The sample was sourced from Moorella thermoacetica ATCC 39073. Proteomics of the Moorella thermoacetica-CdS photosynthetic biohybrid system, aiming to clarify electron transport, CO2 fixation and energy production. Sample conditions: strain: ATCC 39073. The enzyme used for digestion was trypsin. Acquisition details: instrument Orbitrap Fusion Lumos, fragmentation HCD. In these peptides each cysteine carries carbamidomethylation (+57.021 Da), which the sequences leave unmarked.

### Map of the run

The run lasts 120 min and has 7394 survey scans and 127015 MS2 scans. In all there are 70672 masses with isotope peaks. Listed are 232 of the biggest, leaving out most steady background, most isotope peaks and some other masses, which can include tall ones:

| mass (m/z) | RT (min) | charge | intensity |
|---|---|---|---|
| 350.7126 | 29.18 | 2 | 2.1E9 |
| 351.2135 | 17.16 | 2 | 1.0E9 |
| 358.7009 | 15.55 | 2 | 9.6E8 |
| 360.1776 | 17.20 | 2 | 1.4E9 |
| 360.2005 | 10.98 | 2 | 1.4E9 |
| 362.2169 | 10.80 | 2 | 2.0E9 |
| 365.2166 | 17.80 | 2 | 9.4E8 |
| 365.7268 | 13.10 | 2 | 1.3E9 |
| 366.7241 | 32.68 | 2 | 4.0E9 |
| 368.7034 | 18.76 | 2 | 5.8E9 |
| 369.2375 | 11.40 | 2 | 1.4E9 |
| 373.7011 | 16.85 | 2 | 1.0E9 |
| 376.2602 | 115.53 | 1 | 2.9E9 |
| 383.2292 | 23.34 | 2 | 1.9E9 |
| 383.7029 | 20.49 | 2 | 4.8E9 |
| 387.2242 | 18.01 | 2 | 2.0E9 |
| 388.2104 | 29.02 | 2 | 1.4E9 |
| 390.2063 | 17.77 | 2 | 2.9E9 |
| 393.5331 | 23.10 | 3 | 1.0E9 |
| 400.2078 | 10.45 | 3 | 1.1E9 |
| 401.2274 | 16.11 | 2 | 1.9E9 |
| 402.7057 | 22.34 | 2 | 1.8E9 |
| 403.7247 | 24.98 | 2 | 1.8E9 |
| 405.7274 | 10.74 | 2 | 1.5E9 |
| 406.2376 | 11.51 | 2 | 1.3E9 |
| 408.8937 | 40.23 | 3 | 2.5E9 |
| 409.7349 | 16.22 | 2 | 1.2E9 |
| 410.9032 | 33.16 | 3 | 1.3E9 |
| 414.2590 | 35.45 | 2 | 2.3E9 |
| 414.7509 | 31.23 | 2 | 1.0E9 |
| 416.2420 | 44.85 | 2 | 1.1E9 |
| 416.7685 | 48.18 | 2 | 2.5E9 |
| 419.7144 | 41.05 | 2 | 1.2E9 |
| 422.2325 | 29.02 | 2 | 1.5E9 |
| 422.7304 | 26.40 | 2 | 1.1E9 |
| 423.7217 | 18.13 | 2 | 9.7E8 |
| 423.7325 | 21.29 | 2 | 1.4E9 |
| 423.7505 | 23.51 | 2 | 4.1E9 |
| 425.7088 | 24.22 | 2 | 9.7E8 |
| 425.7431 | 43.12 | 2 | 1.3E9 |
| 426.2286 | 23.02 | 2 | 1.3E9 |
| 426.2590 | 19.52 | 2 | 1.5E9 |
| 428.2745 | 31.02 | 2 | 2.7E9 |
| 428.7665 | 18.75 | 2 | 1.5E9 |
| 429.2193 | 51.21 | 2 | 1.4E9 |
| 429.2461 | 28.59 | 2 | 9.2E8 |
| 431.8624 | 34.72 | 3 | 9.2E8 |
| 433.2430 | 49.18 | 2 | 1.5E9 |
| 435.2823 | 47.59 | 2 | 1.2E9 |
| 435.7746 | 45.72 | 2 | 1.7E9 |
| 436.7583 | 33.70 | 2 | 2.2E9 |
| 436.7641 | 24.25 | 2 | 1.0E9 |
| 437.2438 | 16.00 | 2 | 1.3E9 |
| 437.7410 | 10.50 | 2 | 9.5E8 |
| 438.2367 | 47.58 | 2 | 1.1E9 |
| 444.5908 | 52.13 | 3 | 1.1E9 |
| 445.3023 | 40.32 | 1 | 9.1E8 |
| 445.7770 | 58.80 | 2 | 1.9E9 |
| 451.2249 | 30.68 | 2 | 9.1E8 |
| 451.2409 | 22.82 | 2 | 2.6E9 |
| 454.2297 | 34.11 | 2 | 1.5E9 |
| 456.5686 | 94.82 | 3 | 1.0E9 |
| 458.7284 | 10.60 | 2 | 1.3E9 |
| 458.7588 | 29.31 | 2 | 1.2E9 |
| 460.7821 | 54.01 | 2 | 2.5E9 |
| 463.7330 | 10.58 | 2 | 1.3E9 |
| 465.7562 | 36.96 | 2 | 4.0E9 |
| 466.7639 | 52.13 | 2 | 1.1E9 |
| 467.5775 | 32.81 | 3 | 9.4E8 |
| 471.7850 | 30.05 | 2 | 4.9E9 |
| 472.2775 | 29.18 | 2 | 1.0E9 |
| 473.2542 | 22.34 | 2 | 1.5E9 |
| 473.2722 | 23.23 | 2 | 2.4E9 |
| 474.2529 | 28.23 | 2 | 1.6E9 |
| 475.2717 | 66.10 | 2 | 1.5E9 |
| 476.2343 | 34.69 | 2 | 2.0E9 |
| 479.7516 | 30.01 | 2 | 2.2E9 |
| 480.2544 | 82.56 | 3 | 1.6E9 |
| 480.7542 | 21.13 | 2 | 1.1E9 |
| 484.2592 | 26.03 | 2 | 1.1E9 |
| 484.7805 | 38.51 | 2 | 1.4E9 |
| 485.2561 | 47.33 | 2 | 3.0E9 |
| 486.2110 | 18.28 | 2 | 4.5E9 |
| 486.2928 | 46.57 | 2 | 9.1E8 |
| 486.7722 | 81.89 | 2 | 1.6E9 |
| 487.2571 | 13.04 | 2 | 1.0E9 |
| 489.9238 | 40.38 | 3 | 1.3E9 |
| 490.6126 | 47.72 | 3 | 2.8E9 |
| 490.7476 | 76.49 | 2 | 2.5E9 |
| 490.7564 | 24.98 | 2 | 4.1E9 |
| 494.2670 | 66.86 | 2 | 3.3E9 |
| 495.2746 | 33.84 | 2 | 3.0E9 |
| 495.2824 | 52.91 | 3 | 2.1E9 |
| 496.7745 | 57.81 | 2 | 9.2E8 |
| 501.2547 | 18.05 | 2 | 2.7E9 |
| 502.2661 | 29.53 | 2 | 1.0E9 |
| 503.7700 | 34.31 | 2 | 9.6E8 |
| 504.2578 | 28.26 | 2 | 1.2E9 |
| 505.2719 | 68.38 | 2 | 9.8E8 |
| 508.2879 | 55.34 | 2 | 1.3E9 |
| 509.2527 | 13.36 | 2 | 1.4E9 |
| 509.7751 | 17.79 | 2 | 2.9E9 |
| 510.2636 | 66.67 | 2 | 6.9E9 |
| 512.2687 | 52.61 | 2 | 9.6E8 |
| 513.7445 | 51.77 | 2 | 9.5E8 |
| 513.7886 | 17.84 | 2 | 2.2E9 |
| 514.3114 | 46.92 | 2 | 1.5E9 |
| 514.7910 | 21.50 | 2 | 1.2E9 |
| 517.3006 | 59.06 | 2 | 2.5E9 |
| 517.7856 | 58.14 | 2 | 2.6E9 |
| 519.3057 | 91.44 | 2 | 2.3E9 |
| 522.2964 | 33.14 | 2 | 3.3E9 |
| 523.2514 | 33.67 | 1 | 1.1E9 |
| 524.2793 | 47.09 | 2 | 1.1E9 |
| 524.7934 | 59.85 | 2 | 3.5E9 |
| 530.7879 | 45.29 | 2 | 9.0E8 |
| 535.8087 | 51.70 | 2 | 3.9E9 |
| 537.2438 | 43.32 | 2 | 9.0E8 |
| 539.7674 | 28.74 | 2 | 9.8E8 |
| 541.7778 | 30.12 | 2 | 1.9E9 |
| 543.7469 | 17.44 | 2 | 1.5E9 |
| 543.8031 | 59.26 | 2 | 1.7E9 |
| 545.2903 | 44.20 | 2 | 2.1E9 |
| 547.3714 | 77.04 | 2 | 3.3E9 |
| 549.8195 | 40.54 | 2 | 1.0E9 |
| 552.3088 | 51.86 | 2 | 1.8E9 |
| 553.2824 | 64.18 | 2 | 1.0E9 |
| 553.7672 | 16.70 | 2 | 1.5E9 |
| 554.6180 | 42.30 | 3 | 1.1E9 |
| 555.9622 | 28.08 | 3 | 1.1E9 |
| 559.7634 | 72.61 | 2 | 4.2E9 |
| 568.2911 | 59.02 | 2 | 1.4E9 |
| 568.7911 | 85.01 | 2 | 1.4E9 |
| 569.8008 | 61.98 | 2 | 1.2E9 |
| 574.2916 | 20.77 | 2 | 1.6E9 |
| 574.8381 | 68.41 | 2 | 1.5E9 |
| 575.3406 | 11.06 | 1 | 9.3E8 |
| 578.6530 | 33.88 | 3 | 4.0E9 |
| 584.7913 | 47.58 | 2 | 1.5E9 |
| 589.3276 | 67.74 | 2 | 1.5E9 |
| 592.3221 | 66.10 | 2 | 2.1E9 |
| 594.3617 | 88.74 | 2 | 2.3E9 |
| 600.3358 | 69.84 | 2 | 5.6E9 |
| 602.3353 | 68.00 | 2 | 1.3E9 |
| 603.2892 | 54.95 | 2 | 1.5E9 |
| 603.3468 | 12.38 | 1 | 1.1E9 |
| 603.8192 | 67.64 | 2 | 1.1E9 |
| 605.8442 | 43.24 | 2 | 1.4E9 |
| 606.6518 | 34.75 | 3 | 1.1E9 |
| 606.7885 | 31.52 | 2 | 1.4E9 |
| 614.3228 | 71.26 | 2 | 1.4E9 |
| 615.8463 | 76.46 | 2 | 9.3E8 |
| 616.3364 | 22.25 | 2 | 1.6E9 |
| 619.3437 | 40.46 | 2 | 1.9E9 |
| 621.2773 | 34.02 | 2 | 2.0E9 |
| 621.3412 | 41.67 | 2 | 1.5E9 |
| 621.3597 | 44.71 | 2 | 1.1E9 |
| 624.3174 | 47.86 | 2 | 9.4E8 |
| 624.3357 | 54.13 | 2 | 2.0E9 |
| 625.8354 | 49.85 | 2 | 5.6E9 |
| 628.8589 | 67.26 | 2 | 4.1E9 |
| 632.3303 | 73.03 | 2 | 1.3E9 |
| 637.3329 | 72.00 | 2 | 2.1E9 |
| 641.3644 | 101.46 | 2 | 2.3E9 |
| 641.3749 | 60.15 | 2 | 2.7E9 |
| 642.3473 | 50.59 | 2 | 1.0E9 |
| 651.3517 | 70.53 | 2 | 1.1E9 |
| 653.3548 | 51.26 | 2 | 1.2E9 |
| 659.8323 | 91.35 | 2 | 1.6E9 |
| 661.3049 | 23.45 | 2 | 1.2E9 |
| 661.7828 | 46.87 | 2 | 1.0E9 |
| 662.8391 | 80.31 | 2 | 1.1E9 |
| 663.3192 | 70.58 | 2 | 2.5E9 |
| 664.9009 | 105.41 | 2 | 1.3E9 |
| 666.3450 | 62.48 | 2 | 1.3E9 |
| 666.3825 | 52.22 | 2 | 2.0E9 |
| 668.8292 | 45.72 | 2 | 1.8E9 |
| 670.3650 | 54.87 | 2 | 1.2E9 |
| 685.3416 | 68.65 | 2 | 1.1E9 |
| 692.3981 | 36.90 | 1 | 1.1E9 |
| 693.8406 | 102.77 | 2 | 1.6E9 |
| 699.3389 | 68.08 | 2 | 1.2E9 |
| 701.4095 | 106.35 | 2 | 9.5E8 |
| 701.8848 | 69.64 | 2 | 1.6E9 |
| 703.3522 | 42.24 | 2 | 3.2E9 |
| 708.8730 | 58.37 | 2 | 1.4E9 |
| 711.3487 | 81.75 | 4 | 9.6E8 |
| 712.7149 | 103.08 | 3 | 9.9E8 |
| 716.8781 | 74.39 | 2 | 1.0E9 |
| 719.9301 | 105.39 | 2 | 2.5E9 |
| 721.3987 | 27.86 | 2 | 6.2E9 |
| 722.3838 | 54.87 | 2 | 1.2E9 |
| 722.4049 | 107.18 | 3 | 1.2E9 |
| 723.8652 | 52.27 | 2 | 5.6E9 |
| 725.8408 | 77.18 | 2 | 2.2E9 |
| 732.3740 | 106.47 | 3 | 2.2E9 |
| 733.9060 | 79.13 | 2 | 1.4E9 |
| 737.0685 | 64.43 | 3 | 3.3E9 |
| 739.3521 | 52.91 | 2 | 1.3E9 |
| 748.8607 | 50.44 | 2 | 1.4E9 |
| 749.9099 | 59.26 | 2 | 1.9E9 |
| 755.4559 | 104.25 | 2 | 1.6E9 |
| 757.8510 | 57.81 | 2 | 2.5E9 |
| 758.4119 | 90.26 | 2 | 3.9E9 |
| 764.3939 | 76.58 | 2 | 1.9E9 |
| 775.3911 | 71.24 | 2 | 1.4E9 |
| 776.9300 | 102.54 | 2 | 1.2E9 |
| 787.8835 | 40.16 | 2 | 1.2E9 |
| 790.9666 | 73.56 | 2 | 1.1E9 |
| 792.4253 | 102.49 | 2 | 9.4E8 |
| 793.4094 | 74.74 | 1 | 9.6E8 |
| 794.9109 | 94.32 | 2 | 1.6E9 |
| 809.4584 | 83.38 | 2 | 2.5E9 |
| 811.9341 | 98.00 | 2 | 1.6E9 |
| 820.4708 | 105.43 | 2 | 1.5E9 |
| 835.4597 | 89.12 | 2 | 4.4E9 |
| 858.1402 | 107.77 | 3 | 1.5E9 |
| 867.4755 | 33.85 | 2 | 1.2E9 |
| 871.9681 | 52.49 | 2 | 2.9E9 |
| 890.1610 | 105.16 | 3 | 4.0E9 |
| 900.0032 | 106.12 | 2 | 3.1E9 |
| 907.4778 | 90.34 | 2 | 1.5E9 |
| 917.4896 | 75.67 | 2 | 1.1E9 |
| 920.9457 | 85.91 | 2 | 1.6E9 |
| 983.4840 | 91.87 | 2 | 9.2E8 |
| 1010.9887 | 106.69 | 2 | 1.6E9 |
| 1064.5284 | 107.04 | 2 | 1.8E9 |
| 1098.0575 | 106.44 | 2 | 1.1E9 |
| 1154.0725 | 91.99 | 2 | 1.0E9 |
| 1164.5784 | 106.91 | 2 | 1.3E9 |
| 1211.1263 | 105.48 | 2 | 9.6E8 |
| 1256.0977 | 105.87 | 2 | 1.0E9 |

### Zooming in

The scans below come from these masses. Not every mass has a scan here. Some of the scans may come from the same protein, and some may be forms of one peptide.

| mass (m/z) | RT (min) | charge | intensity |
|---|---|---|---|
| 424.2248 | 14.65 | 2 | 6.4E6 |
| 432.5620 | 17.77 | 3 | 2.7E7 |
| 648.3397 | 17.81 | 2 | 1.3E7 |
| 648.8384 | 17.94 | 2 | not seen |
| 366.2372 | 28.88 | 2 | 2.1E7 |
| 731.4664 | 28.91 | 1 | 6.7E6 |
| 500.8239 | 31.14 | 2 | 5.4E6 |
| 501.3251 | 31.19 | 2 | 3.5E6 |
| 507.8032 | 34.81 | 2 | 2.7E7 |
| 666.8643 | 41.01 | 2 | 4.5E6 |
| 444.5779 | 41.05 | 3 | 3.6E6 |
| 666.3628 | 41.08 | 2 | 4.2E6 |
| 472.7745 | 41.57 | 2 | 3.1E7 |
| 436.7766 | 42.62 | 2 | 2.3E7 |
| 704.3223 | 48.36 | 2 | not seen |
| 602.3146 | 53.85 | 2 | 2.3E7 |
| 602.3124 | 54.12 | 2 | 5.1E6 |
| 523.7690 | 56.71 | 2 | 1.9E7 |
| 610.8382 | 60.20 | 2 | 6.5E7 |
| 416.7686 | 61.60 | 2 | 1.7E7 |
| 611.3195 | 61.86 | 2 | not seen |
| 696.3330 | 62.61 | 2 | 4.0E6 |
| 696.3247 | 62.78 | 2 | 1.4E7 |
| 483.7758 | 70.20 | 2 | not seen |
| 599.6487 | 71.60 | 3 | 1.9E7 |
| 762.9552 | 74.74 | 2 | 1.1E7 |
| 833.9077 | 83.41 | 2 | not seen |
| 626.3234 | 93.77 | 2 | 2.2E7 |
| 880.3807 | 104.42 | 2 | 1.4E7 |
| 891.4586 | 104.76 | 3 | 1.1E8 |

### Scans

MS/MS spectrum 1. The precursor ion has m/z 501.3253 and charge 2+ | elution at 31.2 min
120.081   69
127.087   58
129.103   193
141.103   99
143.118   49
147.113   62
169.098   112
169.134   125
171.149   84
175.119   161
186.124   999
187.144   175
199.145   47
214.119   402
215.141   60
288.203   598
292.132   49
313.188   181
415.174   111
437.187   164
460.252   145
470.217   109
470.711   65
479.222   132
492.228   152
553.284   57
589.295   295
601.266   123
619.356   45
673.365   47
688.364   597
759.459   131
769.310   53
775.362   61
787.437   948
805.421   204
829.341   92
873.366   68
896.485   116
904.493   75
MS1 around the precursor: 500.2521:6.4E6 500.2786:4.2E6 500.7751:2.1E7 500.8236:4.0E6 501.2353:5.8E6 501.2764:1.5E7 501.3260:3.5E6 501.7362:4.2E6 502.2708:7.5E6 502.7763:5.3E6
Annotated peaks: 129.103 is y(1)-H2O; 147.113 is y(1); 759.459 is y(7)
Putative peptide: KIIADVLTK at M+1 [45%] / another sequence or form [55%]

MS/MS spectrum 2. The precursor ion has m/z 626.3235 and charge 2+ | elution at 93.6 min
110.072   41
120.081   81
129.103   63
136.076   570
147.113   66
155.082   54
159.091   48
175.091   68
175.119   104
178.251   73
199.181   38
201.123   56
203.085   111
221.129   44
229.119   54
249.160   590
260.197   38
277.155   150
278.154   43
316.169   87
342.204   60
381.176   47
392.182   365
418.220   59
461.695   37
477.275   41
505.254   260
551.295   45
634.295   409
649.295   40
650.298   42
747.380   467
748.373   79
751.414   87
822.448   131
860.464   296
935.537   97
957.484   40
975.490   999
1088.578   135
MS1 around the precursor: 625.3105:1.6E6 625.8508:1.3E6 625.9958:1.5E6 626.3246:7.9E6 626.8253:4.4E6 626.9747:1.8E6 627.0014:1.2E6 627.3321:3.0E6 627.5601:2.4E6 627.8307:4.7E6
Annotated peaks: 136.076 is Imm-Y; 159.091 is Imm-W; 175.119 is y(1); 201.123 is int LD-CO; 229.119 is int LD; 249.160 is a(2); 277.155 is b(2); 342.204 is int LDL; 392.182 is b(3); 418.220 is y(3); 505.254 is y(4); 634.295 is y(5); 860.464 is y(7); 957.484 is y(8)-H2O; 975.490 is y(8); 1088.578 is y(9)
Putative peptide: YLDLLESGWR [99%]
Looks chimeric with: MAILASIAFGTR [z=2] - 203.085 is b(2); 316.169 is b(3); 551.295 is y(5); 751.414 is y(7); 822.448 is y(8); 935.537 is y(9)

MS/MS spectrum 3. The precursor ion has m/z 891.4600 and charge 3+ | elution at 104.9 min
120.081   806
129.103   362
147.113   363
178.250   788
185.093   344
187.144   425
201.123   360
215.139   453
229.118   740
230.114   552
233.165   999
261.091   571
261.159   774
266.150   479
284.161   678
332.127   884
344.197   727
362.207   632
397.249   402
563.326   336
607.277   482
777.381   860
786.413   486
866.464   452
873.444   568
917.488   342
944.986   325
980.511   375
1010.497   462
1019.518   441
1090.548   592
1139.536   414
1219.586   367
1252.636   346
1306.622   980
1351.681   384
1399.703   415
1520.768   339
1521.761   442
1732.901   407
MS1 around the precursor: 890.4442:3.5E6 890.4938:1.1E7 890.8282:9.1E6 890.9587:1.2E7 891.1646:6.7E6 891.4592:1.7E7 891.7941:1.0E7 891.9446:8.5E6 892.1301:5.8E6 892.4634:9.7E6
Annotated peaks: 120.081 is Imm-F; 230.114 is b(2); 266.150 is int SPV-H2O; 284.161 is int SPV; 786.413 is y(7); 873.444 is y(8); 944.986 is y(16)++; 1010.497 is y(9); 1139.536 is y(10); 1252.636 is y(11); 1399.703 is y(12)
Putative peptide: TQQAELIFQTLFLEHSPVSEAQR [90%]
Looks chimeric with: FLTLSEAELGLMEAEK [z=2] - 147.113 is y(1); 261.159 is b(2); 362.207 is b(3); 607.277 is y(5); 777.381 is y(7); 1019.518 is y(9); 1090.548 is y(10); 1219.586 is y(11); 1306.622 is y(12)

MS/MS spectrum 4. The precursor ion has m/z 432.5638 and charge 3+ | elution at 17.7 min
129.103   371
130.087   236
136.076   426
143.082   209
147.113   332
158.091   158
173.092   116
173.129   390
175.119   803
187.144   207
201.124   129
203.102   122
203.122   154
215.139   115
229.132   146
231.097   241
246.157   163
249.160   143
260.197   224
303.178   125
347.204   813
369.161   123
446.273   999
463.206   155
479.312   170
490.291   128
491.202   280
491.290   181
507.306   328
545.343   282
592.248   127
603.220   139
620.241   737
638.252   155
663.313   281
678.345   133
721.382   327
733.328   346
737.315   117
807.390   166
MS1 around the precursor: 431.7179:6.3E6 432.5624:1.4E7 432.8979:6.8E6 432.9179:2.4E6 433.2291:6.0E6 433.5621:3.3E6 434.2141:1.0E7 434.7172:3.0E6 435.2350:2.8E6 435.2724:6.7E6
Annotated peaks: 158.091 is y(1)-NH3; 173.092 is int TA; 173.129 is int VT-CO; 175.119 is y(1); 201.124 is int VT; 229.132 is y(2)-NH3; 246.157 is y(2); 347.204 is y(3); 446.273 is y(4); 491.202 is b(4)-H2O; 545.343 is y(5); 620.241 is b(5)-H2O; 638.252 is b(5); 733.328 is b(6)-H2O
Putative peptide: ENQHELVVTAR [99%]

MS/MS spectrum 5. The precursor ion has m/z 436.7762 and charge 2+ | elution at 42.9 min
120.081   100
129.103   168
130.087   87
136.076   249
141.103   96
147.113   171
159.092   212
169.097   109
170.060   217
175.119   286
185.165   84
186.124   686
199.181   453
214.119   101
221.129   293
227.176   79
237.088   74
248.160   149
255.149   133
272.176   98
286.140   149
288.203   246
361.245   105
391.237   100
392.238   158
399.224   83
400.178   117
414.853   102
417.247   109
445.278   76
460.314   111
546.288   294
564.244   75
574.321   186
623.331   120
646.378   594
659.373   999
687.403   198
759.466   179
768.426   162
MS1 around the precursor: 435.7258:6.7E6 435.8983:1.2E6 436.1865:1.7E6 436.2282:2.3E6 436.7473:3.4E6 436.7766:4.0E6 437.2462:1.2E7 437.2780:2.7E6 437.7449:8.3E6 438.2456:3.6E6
Annotated peaks: 129.103 is y(1)-H2O; 130.087 is y(1)-NH3; 147.113 is y(1); 199.181 is a(2); 227.176 is b(2); 248.160 is y(2); 286.140 is int ADV; 361.245 is y(3); 399.224 is int IADV; 460.314 is y(4); 646.378 is y(6); 759.466 is y(7)
Putative peptide: IIADVLTK [99%]

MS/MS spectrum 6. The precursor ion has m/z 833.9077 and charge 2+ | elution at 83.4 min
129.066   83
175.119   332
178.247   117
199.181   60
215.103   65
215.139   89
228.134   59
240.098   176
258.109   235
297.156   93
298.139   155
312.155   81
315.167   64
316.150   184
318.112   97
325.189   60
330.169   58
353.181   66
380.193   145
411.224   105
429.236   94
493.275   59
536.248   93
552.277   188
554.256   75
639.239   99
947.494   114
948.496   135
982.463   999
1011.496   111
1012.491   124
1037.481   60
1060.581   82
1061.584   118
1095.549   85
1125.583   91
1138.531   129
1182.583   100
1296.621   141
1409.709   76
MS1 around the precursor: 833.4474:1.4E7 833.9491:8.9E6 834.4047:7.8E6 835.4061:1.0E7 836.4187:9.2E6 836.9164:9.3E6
Annotated peaks: 175.119 is y(1); 215.103 is int VD; 228.134 is int IN; 240.098 is b(2)-H2O; 258.109 is b(2); 297.156 is int INS-H2O; 315.167 is int INS; 353.181 is b(3)-H2O; 552.277 is y(4); 554.256 is b(5)-H2O; 982.463 is y(8); 1095.549 is y(9); 1182.583 is y(10); 1296.621 is y(11); 1409.709 is y(12)
Putative peptide: EQINSIPAFDYVDR [99%]

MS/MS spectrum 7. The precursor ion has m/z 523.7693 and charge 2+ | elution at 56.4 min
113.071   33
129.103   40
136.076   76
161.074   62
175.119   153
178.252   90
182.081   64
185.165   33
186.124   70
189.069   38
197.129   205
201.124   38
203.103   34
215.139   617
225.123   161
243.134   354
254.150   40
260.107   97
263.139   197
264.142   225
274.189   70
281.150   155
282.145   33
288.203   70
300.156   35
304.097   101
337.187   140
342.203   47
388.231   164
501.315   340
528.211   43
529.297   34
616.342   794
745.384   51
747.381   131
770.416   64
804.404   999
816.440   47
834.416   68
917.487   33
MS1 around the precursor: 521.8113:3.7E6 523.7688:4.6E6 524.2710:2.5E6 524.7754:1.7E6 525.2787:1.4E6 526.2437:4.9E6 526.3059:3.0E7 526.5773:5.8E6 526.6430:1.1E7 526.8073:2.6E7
Annotated peaks: 161.074 is int GM-CO; 175.119 is y(1); 189.069 is int GM; 215.139 is a(2); 225.123 is b(2)-H2O; 243.134 is b(2); 274.189 is y(2); 282.145 is b(3)-H2O; 300.156 is b(3); 304.097 is int GMD; 388.231 is y(3); 501.315 is y(4); 528.211 is b(5)-H2O; 616.342 is y(5); 747.381 is y(6); 804.404 is y(7); 917.487 is y(8)
Putative peptide: ELGMDLNVR [99%]

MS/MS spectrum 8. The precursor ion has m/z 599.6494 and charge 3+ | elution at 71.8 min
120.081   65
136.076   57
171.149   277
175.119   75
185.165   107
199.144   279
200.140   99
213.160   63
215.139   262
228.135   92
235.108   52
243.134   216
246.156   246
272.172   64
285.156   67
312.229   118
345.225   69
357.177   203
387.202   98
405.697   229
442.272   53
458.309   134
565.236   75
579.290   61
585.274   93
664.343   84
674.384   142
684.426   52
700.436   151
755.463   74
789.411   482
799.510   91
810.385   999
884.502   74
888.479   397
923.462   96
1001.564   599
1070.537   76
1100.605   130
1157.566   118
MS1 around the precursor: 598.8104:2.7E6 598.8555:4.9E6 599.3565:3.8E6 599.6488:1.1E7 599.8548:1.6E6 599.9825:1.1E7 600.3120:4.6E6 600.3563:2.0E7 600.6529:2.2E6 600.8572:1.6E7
Annotated peaks: 120.081 is Imm-F; 175.119 is y(1); 200.140 is int NL-CO; 215.139 is a(2); 228.135 is int NL; 235.108 is int SF; 243.134 is b(2); 246.156 is y(2); 285.156 is int NLG; 357.177 is b(3); 405.697 is y(7)++; 565.236 is int PQHSD; 579.290 is y(10)++; 585.274 is y(5); 664.343 is y(12)++; 810.385 is y(7); 923.462 is y(8); 1070.537 is y(9); 1157.566 is y(10)
Putative peptide: LENLGLSFIPQHSDAR [99%]
Looks chimeric with: VVLVDTDIGLR [z=2] - 199.144 is b(2); 312.229 is b(3); 345.225 is y(3); 458.309 is y(4); 674.384 is y(6); 789.411 is y(7); 888.479 is y(8); 1001.564 is y(9)

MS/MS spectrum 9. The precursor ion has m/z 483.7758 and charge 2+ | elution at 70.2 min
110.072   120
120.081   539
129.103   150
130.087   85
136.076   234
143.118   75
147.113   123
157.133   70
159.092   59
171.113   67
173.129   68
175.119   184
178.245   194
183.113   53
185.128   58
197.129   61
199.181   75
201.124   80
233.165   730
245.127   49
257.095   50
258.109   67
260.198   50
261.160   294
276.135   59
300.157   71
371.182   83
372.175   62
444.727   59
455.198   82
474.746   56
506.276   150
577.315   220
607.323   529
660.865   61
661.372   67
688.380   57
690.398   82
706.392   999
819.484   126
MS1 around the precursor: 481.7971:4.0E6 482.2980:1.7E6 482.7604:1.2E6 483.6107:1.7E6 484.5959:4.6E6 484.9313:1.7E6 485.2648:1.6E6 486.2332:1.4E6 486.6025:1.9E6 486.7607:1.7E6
Annotated peaks: 120.081 is Imm-F; 173.129 is int VT-CO; 175.119 is y(1); 183.113 is int VT-H2O; 201.124 is int VT; 233.165 is a(2); 245.127 is y(2)-NH3; 261.160 is b(2); 506.276 is y(4); 607.323 is y(5); 688.380 is y(6)-H2O; 706.392 is y(6); 819.484 is y(7)
Putative peptide: FLVTMLSR [99%]

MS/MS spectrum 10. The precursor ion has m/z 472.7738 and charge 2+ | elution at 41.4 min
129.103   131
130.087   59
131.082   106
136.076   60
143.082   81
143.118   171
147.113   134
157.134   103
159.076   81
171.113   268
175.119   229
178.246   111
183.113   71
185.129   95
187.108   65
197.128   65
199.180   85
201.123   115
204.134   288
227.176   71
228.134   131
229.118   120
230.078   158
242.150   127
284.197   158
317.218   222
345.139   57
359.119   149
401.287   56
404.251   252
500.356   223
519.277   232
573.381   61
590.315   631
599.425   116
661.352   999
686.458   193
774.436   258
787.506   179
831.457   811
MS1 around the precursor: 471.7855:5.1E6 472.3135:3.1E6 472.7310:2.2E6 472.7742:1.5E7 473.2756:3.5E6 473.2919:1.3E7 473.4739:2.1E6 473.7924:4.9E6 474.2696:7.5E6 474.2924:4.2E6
Annotated peaks: 129.103 is y(1)-H2O; 130.087 is y(1)-NH3; 143.082 is int AA; 143.118 is a(2); 147.113 is y(1); 157.134 is int LA-CO; 171.113 is b(2); 183.113 is int SL-H2O; 185.129 is int LA; 187.108 is y(2)-NH3; 201.123 is int SL; 204.134 is y(2); 242.150 is int GLA; 284.197 is b(3); 317.218 is y(3); 345.139 is int AADS; 404.251 is y(4); 519.277 is y(5); 590.315 is y(6); 661.352 is y(7); 774.436 is y(8); 831.457 is y(9)
Putative peptide: LGLAADSLGK [99%]

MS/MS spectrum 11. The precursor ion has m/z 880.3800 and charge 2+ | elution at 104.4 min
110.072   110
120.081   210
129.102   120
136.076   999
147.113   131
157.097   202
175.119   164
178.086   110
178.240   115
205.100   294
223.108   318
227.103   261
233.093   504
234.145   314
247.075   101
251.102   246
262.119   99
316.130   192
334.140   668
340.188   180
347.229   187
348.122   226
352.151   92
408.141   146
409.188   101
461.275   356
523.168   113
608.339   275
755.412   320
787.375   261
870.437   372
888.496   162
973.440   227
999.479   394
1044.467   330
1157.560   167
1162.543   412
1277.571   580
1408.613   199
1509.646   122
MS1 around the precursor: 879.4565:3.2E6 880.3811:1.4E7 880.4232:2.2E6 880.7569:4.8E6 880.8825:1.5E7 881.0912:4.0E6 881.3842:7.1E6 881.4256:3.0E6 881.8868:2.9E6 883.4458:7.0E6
Annotated peaks: 120.081 is Imm-F; 129.102 is y(1)-H2O; 136.076 is Imm-Y; 147.113 is y(1); 223.108 is a(2); 233.093 is b(2)-H2O; 234.145 is y(2); 247.075 is int MD; 251.102 is b(2); 262.119 is int FN; 334.140 is b(3)-H2O; 347.229 is y(3); 348.122 is int TMD; 352.151 is b(3); 408.141 is int DYE; 409.188 is int FFN; 461.275 is y(4); 523.168 is int DYED; 608.339 is y(5); 755.412 is y(6); 870.437 is y(7); 999.479 is y(8); 1162.543 is y(9); 1277.571 is y(10); 1408.613 is y(11); 1509.646 is y(12)
Putative peptide: YSTMDYEDFFNLSK [99%]

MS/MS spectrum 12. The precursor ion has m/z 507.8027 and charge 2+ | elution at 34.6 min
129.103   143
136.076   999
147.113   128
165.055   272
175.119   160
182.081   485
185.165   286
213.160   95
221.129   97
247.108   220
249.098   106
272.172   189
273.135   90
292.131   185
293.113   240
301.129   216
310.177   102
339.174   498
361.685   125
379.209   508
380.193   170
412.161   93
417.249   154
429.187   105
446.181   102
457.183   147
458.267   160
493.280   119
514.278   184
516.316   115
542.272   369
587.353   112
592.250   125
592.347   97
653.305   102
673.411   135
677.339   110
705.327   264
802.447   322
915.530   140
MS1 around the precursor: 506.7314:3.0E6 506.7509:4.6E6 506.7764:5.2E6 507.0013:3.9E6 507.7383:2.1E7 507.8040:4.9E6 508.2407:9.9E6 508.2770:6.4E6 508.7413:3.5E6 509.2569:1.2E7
Annotated peaks: 129.103 is y(1)-H2O; 136.076 is Imm-Y; 147.113 is y(1); 185.165 is a(2); 213.160 is b(2); 310.177 is y(2); 380.193 is int LEH; 458.267 is y(7)++; 493.280 is int LEHL; 592.347 is b(5); 673.411 is y(5); 802.447 is y(6); 915.530 is y(7)
Putative peptide: VLEHLIYK [99%]

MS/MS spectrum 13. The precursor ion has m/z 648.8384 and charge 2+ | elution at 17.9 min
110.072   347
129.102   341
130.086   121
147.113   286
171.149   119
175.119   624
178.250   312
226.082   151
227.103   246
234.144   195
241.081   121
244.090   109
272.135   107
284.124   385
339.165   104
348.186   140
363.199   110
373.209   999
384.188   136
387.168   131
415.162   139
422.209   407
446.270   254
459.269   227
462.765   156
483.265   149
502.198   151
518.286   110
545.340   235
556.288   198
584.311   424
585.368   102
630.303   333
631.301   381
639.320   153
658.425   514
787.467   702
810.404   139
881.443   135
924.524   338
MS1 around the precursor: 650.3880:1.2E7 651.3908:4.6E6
Annotated peaks: 110.072 is Imm-H; 175.119 is y(1); 226.082 is b(2)-H2O; 244.090 is b(2); 446.270 is y(4); 462.765 is y(8)++; 518.286 is y(9)-NH3++; 545.340 is y(5); 658.425 is y(6); 787.467 is y(7); 924.524 is y(8)
Putative peptide: ENQHELVVTAR at M+1 [90%] / ENQ(+0.98)HELVVTAR [5%]

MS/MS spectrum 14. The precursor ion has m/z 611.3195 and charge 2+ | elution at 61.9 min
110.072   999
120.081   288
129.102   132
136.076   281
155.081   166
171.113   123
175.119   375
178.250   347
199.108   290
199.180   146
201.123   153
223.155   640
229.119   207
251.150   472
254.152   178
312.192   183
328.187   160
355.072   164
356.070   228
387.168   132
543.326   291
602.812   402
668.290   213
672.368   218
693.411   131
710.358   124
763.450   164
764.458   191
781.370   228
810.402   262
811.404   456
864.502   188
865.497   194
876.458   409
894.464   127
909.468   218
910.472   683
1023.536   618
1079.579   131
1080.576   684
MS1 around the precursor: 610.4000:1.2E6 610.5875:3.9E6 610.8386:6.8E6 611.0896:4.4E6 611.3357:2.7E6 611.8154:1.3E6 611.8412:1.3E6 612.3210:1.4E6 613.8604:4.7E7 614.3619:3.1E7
Annotated peaks: 129.102 is y(1)-H2O; 136.076 is Imm-Y; 201.123 is a(2); 229.119 is b(2); 328.187 is b(3); 602.812 is parent-NH3++; 668.290 is y(5); 781.370 is y(6); 876.458 is y(7)-H2O; 894.464 is y(7)
Putative peptide: LDVLLN(+0.98)NYEK [35%] / LDVLLNN(+0.98)YEK [25%] / another sequence or form [40%]

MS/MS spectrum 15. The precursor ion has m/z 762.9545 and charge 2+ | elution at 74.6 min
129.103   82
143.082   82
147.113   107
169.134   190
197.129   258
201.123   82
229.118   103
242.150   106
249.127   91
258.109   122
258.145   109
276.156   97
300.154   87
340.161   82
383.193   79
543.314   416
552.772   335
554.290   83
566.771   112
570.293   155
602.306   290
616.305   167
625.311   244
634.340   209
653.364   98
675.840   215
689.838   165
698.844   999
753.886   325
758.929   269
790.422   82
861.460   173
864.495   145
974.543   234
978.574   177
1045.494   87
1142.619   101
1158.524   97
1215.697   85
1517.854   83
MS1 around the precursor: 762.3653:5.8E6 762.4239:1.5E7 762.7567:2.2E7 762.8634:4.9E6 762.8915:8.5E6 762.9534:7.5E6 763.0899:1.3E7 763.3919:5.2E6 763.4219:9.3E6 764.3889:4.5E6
Annotated peaks: 129.103 is y(1)-H2O; 147.113 is y(1); 169.134 is a(2); 197.129 is b(2); 1215.697 is y(11)
Putative peptide: PVITQENLALVVTK [60%] / another sequence or form [40%]

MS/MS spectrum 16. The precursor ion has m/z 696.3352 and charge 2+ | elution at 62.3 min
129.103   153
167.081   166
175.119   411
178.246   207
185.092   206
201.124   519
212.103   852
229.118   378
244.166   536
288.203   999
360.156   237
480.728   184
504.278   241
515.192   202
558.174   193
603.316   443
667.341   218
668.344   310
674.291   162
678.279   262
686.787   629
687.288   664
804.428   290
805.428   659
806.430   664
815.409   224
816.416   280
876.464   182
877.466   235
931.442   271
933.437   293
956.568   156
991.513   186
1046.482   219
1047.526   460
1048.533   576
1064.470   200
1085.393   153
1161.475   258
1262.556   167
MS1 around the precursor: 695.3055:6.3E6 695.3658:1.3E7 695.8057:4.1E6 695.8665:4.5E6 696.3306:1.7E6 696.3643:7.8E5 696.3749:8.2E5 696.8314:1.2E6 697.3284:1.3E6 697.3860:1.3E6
Annotated peaks: 129.103 is y(1)-H2O; 201.124 is a(2); 229.118 is b(2); 244.166 is y(2); 603.316 is y(5); 933.437 is y(8); 1046.482 is y(9)-H2O; 1064.470 is y(9)
Putative peptide: EVVMTNDPFDPK [90%]

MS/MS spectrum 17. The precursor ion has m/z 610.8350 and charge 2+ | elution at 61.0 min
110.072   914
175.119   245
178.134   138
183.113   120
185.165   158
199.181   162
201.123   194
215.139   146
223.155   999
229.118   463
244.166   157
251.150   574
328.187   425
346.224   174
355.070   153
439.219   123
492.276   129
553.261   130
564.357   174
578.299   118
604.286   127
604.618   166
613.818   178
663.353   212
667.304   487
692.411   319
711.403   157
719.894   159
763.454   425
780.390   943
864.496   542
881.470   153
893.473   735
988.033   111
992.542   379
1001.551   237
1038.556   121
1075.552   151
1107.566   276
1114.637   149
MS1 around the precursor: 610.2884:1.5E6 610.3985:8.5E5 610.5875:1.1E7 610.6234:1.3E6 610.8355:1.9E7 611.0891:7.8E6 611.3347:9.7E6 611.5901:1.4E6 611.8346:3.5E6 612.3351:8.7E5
Annotated peaks: 201.123 is a(2); 229.118 is b(2); 328.187 is b(3); 439.219 is y(3); 553.261 is y(4); 667.304 is y(5); 780.390 is y(6); 893.473 is y(7); 992.542 is y(8); 1107.566 is y(9)
Putative peptide: LDVLLNNYEK [90%]
Looks chimeric with: HIITSSIEHHAVLHTAQYLLR [z=4] - 175.119 is y(1); 251.150 is b(2); 692.411 is y(5); 864.496 is y(7); 881.470 is b(8); 1001.551 is y(8); 1114.637 is y(9)

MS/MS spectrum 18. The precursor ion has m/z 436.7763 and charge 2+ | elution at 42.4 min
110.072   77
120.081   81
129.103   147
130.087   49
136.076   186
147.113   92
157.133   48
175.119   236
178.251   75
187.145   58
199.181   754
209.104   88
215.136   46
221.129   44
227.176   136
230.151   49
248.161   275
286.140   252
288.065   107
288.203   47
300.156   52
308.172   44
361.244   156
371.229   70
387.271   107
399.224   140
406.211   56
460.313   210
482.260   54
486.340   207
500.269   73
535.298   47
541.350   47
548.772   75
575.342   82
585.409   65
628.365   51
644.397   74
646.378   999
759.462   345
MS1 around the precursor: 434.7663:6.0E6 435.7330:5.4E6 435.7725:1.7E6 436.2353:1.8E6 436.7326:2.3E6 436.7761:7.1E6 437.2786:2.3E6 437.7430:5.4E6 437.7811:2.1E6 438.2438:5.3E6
Same precursor as scan 5 and at about the same time. Shared peaks include that scan's b(2), y(1), y(2), y(3), y(4), y(6) and y(7).
Annotated peaks: 129.103 is y(1)-H2O; 130.087 is y(1)-NH3; 147.113 is y(1); 199.181 is a(2); 227.176 is b(2); 230.151 is y(2)-H2O; 248.161 is y(2); 286.140 is int ADV; 300.156 is int IAD; 361.244 is y(3); 371.229 is y(7)-H2O++; 399.224 is int IADV; 460.313 is y(4); 575.342 is y(5); 628.365 is y(6)-H2O; 646.378 is y(6); 759.462 is y(7)
Putative peptide: IIADVLTK [99%]

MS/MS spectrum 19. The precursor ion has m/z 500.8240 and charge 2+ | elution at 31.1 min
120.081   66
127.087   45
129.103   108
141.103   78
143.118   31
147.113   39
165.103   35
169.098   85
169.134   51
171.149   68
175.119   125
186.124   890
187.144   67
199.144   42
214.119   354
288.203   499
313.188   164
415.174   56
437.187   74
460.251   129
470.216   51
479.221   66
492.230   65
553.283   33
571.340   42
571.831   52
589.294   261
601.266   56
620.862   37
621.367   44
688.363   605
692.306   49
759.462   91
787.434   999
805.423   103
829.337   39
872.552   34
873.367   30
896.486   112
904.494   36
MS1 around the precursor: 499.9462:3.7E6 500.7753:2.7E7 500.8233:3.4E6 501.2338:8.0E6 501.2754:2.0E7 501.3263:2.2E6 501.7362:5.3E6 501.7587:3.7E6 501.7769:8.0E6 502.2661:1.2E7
Annotated peaks: 129.103 is y(1)-H2O; 147.113 is y(1); 759.462 is y(7); 872.552 is y(8)
Putative peptide: KIIADVLTK [50%] / another sequence or form [50%]
Looks chimeric with: NVVVEGDLR [z=2] - 175.119 is y(1); 214.119 is b(2); 288.203 is y(2); 313.188 is b(3); 460.251 is y(4); 589.294 is y(5); 688.363 is y(6); 787.434 is y(7)

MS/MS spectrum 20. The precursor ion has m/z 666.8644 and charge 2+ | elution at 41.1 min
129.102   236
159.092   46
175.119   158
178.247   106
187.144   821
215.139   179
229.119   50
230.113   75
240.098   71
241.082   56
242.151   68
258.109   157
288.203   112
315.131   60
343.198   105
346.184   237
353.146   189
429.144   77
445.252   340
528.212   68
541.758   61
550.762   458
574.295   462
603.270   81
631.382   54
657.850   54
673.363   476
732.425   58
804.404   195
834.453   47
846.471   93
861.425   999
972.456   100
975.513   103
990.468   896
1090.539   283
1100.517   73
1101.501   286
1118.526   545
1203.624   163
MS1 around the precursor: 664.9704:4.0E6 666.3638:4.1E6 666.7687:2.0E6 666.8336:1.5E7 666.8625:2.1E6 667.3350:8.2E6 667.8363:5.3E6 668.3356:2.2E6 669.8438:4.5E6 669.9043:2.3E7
Annotated peaks: 175.119 is y(1); 288.203 is y(2); 631.382 is y(5); 657.850 is parent-NH3++; 732.425 is y(6); 846.471 is y(7); 975.513 is y(8); 1090.539 is y(9); 1203.624 is y(10)
Putative peptide: KLDENTLTEIR at M+1 [90%]

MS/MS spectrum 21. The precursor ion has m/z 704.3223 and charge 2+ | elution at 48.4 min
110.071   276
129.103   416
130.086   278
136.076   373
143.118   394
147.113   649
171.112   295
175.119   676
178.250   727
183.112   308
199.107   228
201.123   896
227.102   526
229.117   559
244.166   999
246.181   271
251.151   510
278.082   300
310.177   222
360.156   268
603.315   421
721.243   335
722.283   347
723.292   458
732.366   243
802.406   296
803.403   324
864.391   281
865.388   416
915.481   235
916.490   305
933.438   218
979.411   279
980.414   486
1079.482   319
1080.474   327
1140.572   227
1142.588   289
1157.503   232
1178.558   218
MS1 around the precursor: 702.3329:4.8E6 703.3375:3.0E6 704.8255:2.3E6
Relative to scan 16, the neutral mass is about 15.97 Da heavier. Shared peaks include that scan's b(2), y(2), y(5) and y(8).
Annotated peaks: 129.103 is y(1)-H2O; 130.086 is y(1)-NH3; 147.113 is y(1); 201.123 is a(2); 229.117 is b(2); 244.166 is y(2); 310.177 is b(3)-H2O; 360.156 is int DPF; 603.315 is y(5); 933.438 is y(8); 1080.474 is y(9)
Putative peptide: EVVM(+15.99)TNDPFDPK [90%]

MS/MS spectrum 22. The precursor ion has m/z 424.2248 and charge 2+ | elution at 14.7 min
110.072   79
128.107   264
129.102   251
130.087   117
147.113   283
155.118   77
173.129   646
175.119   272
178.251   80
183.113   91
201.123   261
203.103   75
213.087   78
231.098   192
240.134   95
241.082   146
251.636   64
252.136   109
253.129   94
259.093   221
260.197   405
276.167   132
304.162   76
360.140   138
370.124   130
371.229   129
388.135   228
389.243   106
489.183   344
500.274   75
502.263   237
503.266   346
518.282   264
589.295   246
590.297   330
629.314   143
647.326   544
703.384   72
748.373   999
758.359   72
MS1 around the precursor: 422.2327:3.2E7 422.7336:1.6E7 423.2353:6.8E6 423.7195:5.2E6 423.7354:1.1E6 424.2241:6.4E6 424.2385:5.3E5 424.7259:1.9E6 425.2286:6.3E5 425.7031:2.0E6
Annotated peaks: 129.102 is y(1)-H2O; 130.087 is y(1)-NH3; 147.113 is y(1); 173.129 is a(2); 183.113 is b(2)-H2O; 201.123 is b(2); 203.103 is int TE-CO; 213.087 is int TE-H2O; 231.098 is int TE; 241.082 is int EE-H2O; 259.093 is int EE; 260.197 is y(2); 360.140 is int TEE; 370.124 is int EEE-H2O; 371.229 is y(3)-H2O; 388.135 is int EEE; 389.243 is y(3); 489.183 is int TEEE; 500.274 is y(4)-H2O; 518.282 is y(4); 629.314 is y(5)-H2O; 647.326 is y(5); 748.373 is y(6)
Putative peptide: VTEEEIK [50%] / VTEEELK [50%]

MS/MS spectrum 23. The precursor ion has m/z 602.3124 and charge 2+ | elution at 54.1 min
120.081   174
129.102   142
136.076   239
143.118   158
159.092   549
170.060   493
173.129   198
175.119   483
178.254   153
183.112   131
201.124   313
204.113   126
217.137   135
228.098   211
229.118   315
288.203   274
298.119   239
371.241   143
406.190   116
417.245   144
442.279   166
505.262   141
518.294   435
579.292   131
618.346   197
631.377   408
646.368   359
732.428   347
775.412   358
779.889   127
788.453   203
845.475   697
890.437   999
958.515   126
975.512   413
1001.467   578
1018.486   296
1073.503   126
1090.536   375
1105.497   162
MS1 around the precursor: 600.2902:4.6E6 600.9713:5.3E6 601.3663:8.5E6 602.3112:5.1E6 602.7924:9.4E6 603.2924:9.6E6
Annotated peaks: 175.119 is y(1); 201.124 is a(2); 229.118 is b(2); 288.203 is y(2); 417.245 is y(3); 518.294 is y(4); 631.377 is y(5); 732.428 is y(6); 975.512 is y(8); 1073.503 is y(9)-NH3; 1090.536 is y(9)
Putative peptide: LDENTLTEIR [99%]
Looks chimeric with: WQDEGFAPVR [z=2] - 371.241 is y(3); 442.279 is y(4); 646.368 is y(6); 775.412 is y(7); 890.437 is y(8)

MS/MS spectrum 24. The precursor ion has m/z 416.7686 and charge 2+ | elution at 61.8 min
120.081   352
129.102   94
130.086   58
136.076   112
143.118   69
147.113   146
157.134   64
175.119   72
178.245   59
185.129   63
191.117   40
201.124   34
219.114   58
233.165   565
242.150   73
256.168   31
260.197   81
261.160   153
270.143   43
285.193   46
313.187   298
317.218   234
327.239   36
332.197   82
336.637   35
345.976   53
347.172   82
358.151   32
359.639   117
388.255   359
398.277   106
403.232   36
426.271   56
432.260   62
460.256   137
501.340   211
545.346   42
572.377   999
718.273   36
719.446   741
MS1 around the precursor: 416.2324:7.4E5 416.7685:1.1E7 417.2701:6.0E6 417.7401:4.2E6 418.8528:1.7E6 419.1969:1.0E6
Annotated peaks: 120.081 is Imm-F; 129.102 is y(1)-H2O; 130.086 is y(1)-NH3; 147.113 is y(1); 157.134 is int AI-CO; 185.129 is int AI; 191.117 is int FA-CO; 219.114 is int FA; 233.165 is a(2); 242.150 is int IAG; 256.168 is int AIA; 260.197 is y(2); 261.160 is b(2); 313.187 is int AIAG; 317.218 is y(3); 332.197 is b(3); 388.255 is y(4); 403.232 is int FAIA; 501.340 is y(5); 572.377 is y(6); 719.446 is y(7)
Putative peptide: IFAIAGIK [99%]

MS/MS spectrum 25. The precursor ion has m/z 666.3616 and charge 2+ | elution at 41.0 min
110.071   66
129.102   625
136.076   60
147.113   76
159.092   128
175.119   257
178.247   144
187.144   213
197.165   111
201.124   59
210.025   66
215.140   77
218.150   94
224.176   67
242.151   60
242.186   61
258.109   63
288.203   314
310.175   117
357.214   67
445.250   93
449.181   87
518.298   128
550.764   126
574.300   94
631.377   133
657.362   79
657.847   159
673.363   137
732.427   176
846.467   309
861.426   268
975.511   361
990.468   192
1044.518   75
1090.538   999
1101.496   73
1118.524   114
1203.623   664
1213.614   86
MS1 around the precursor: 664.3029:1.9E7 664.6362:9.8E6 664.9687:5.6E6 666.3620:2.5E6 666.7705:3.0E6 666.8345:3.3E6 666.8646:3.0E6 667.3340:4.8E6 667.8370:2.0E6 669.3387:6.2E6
Relative to scan 23, this peptide measures about 128.10 Da heavier. Shared peaks include scan 23's y(1), y(2), y(4), y(5), y(6), y(8) and y(9). Moved by the same mass: that scan's b(2) to 357.214 (b(3) here).
Annotated peaks: 175.119 is y(1); 224.176 is b(2)-H2O; 242.186 is b(2); 288.203 is y(2); 357.214 is b(3); 518.298 is y(4); 631.377 is y(5); 657.362 is parent-H2O++; 657.847 is parent-NH3++; 732.427 is y(6); 846.467 is y(7); 975.511 is y(8); 1044.518 is b(9); 1090.538 is y(9); 1203.623 is y(10)
Putative peptide: KLDENTLTEIR [99%]
Looks chimeric with: TLQEGMVEVGNR [z=2] - 215.140 is b(2); 445.250 is y(4); 673.363 is y(6); 861.426 is y(8); 990.468 is y(9); 1118.524 is y(10)

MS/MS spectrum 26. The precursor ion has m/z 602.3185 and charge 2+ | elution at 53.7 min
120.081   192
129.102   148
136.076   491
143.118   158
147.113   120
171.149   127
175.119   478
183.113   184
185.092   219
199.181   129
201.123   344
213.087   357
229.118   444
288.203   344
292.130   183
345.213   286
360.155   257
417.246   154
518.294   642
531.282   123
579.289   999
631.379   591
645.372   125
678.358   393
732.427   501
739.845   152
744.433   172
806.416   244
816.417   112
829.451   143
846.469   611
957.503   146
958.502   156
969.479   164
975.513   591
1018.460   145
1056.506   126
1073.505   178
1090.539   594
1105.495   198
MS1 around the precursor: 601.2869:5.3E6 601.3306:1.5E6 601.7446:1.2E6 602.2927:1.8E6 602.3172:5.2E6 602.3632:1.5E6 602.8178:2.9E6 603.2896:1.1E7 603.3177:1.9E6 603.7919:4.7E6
Same precursor as scan 23 and at about the same time. The peaks in common include that scan's y(1), y(2), y(3), y(4), y(5), y(6), y(8) and y(9).
Annotated peaks: 175.119 is y(1); 201.123 is a(2); 229.118 is b(2); 288.203 is y(2); 417.246 is y(3); 518.294 is y(4); 631.379 is y(5); 732.427 is y(6); 846.469 is y(7); 957.503 is y(8)-H2O; 958.502 is y(8)-H2O isotope; 975.513 is y(8); 1073.505 is y(9)-NH3; 1090.539 is y(9)
Putative peptide: LDENTLTEIR [90%]
Looks chimeric with: FSYQVPYGSR [z=2] - 579.289 is y(5); 678.358 is y(6); 806.416 is y(7); 969.479 is y(8); 1056.506 is y(9)

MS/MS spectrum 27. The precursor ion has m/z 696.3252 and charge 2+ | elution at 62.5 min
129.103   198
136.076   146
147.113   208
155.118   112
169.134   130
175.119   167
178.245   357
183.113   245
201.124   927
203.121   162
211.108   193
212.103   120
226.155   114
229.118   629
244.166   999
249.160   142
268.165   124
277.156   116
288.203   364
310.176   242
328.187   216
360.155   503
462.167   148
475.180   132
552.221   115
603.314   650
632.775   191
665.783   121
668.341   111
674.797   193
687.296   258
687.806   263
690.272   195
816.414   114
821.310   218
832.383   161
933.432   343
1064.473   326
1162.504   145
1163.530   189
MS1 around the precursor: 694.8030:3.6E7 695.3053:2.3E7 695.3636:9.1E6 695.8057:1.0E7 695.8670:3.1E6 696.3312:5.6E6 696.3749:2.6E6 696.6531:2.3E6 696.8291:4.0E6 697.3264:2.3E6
Same precursor as scan 16 and at about the same time. Shared peaks include that scan's b(2), y(2), y(5), y(8) and y(9).
Annotated peaks: 129.103 is y(1)-H2O; 147.113 is y(1); 201.124 is a(2); 211.108 is b(2)-H2O; 226.155 is y(2)-H2O; 229.118 is b(2); 244.166 is y(2); 310.176 is b(3)-H2O; 328.187 is b(3); 360.155 is int DPF; 462.167 is int MTND; 475.180 is int DPFD; 603.314 is y(5); 832.383 is y(7); 933.432 is y(8); 1064.473 is y(9)
Putative peptide: EVVMTNDPFDPK [90%]

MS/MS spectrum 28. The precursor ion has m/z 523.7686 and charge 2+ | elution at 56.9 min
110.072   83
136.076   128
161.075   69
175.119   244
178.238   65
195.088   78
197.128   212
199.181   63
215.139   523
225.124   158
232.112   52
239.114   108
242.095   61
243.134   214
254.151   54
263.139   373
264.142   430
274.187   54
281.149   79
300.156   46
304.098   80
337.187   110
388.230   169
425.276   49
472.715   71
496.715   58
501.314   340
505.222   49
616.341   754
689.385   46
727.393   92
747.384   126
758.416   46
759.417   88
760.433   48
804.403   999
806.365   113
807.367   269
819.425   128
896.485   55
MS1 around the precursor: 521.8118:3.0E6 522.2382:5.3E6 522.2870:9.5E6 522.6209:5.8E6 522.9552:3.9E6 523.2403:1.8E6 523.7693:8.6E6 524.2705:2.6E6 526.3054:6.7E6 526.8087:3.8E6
Same precursor as scan 7. The peaks in common include that scan's b(3), y(1), y(2), y(3), y(4), y(5), y(6) and y(7).
Annotated peaks: 175.119 is y(1); 215.139 is a(2); 225.124 is b(2)-H2O; 243.134 is b(2); 274.187 is y(2); 300.156 is b(3); 304.098 is int GMD; 388.230 is y(3); 501.314 is y(4); 616.341 is y(5); 747.384 is y(6); 804.403 is y(7)
Putative peptide: ELGMDLNVR [99%]

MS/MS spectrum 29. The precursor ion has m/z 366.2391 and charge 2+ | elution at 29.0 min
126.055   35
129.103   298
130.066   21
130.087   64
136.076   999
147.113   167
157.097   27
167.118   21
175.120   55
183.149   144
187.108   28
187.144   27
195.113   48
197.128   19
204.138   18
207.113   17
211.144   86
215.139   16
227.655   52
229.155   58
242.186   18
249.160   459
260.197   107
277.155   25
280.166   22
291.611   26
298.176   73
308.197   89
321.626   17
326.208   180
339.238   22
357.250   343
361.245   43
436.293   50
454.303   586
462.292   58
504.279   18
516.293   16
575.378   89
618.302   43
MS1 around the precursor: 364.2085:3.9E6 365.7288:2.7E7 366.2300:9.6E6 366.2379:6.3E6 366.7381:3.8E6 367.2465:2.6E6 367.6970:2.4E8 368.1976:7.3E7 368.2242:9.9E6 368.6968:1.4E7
Annotated peaks: 129.103 is a(2); 130.087 is y(1)-NH3; 147.113 is y(1); 157.097 is b(2); 242.186 is a(3); 260.197 is y(2); 361.245 is y(3); 462.292 is y(4); 575.378 is y(5)
Putative peptide: GVLTTLK [90%]

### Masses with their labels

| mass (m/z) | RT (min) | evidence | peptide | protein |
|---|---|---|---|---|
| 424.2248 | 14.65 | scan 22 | VTEEEIK (I or L uncertain) | Glucuronate isomerase (Q2RLD1) |
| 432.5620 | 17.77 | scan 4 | ENQHELVVTAR | Glucuronate isomerase (Q2RLD1) |
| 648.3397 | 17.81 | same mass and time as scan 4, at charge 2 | ENQHELVVTAR | Glucuronate isomerase (Q2RLD1) |
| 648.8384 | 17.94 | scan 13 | ENQHELVVTAR at M+1 | Glucuronate isomerase (Q2RLD1) |
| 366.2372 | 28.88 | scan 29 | GVLTTLK | Glucuronate isomerase (Q2RLD1) |
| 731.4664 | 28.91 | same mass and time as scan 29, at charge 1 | GVLTTLK | Glucuronate isomerase (Q2RLD1) |
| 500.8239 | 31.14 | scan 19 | KIIADVLTK (uncertain) | Glucuronate isomerase (Q2RLD1), if the peptide is right |
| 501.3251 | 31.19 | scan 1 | KIIADVLTK at M+1 (only a guess) | Glucuronate isomerase (Q2RLD1), if the peptide is right |
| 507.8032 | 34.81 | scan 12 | VLEHLIYK | Glucuronate isomerase (Q2RLD1) |
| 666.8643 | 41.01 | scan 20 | KLDENTLTEIR at M+1 | Glucuronate isomerase (Q2RLD1) |
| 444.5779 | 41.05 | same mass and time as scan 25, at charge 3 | KLDENTLTEIR | Glucuronate isomerase (Q2RLD1) |
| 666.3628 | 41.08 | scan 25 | KLDENTLTEIR | Glucuronate isomerase (Q2RLD1) |
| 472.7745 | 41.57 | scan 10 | LGLAADSLGK | Glucuronate isomerase (Q2RLD1) |
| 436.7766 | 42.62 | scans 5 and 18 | IIADVLTK | Glucuronate isomerase (Q2RLD1) |
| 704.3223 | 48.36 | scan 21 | EVVM(+15.99)TNDPFDPK | Glucuronate isomerase (Q2RLD1) |
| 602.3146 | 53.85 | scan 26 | LDENTLTEIR | Glucuronate isomerase (Q2RLD1) |
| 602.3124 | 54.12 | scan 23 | LDENTLTEIR | Glucuronate isomerase (Q2RLD1) |
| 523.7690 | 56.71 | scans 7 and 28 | ELGMDLNVR | Glucuronate isomerase (Q2RLD1) |
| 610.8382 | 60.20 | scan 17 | LDVLLNNYEK | Glucuronate isomerase (Q2RLD1) |
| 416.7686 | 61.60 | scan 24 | IFAIAGIK | Glucuronate isomerase (Q2RLD1) |
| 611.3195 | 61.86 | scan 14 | LDVLLN(+0.98)NYEK (only a guess) | Glucuronate isomerase (Q2RLD1), if the peptide is right |
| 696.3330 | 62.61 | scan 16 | EVVMTNDPFDPK | Glucuronate isomerase (Q2RLD1) |
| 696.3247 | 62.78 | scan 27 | EVVMTNDPFDPK | Glucuronate isomerase (Q2RLD1) |
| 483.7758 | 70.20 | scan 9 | FLVTMLSR | Glucuronate isomerase (Q2RLD1) |
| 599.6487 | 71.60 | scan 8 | LENLGLSFIPQHSDAR | Glucuronate isomerase (Q2RLD1) |
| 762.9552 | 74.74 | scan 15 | PVITQENLALVVTK (uncertain) | Glucuronate isomerase (Q2RLD1), if the peptide is right |
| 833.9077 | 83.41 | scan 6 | EQINSIPAFDYVDR | Glucuronate isomerase (Q2RLD1) |
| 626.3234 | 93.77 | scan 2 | YLDLLESGWR | Glucuronate isomerase (Q2RLD1) |
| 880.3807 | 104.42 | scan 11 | YSTMDYEDFFNLSK | Glucuronate isomerase (Q2RLD1) |
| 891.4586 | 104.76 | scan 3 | TQQAELIFQTLFLEHSPVSEAQR | Glucuronate isomerase (Q2RLD1) |

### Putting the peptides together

- Scans 2, 3, 4, 5, 6, 7, 8, 9, 10, 11, 12, 13, 16, 17, 18, 20, 21, 22, 23, 24, 25, 26, 27, 28 and 29: 18 peptides of Glucuronate isomerase (Moth_0427, Q2RLD1). These scans cover residues 58-110, 117-150, 171-180, 195-205, 269-278, 296-314, 342-365, 372-379 and 381-397 of its 416 residues. Scans 1, 14, 15 and 19 may belong here too.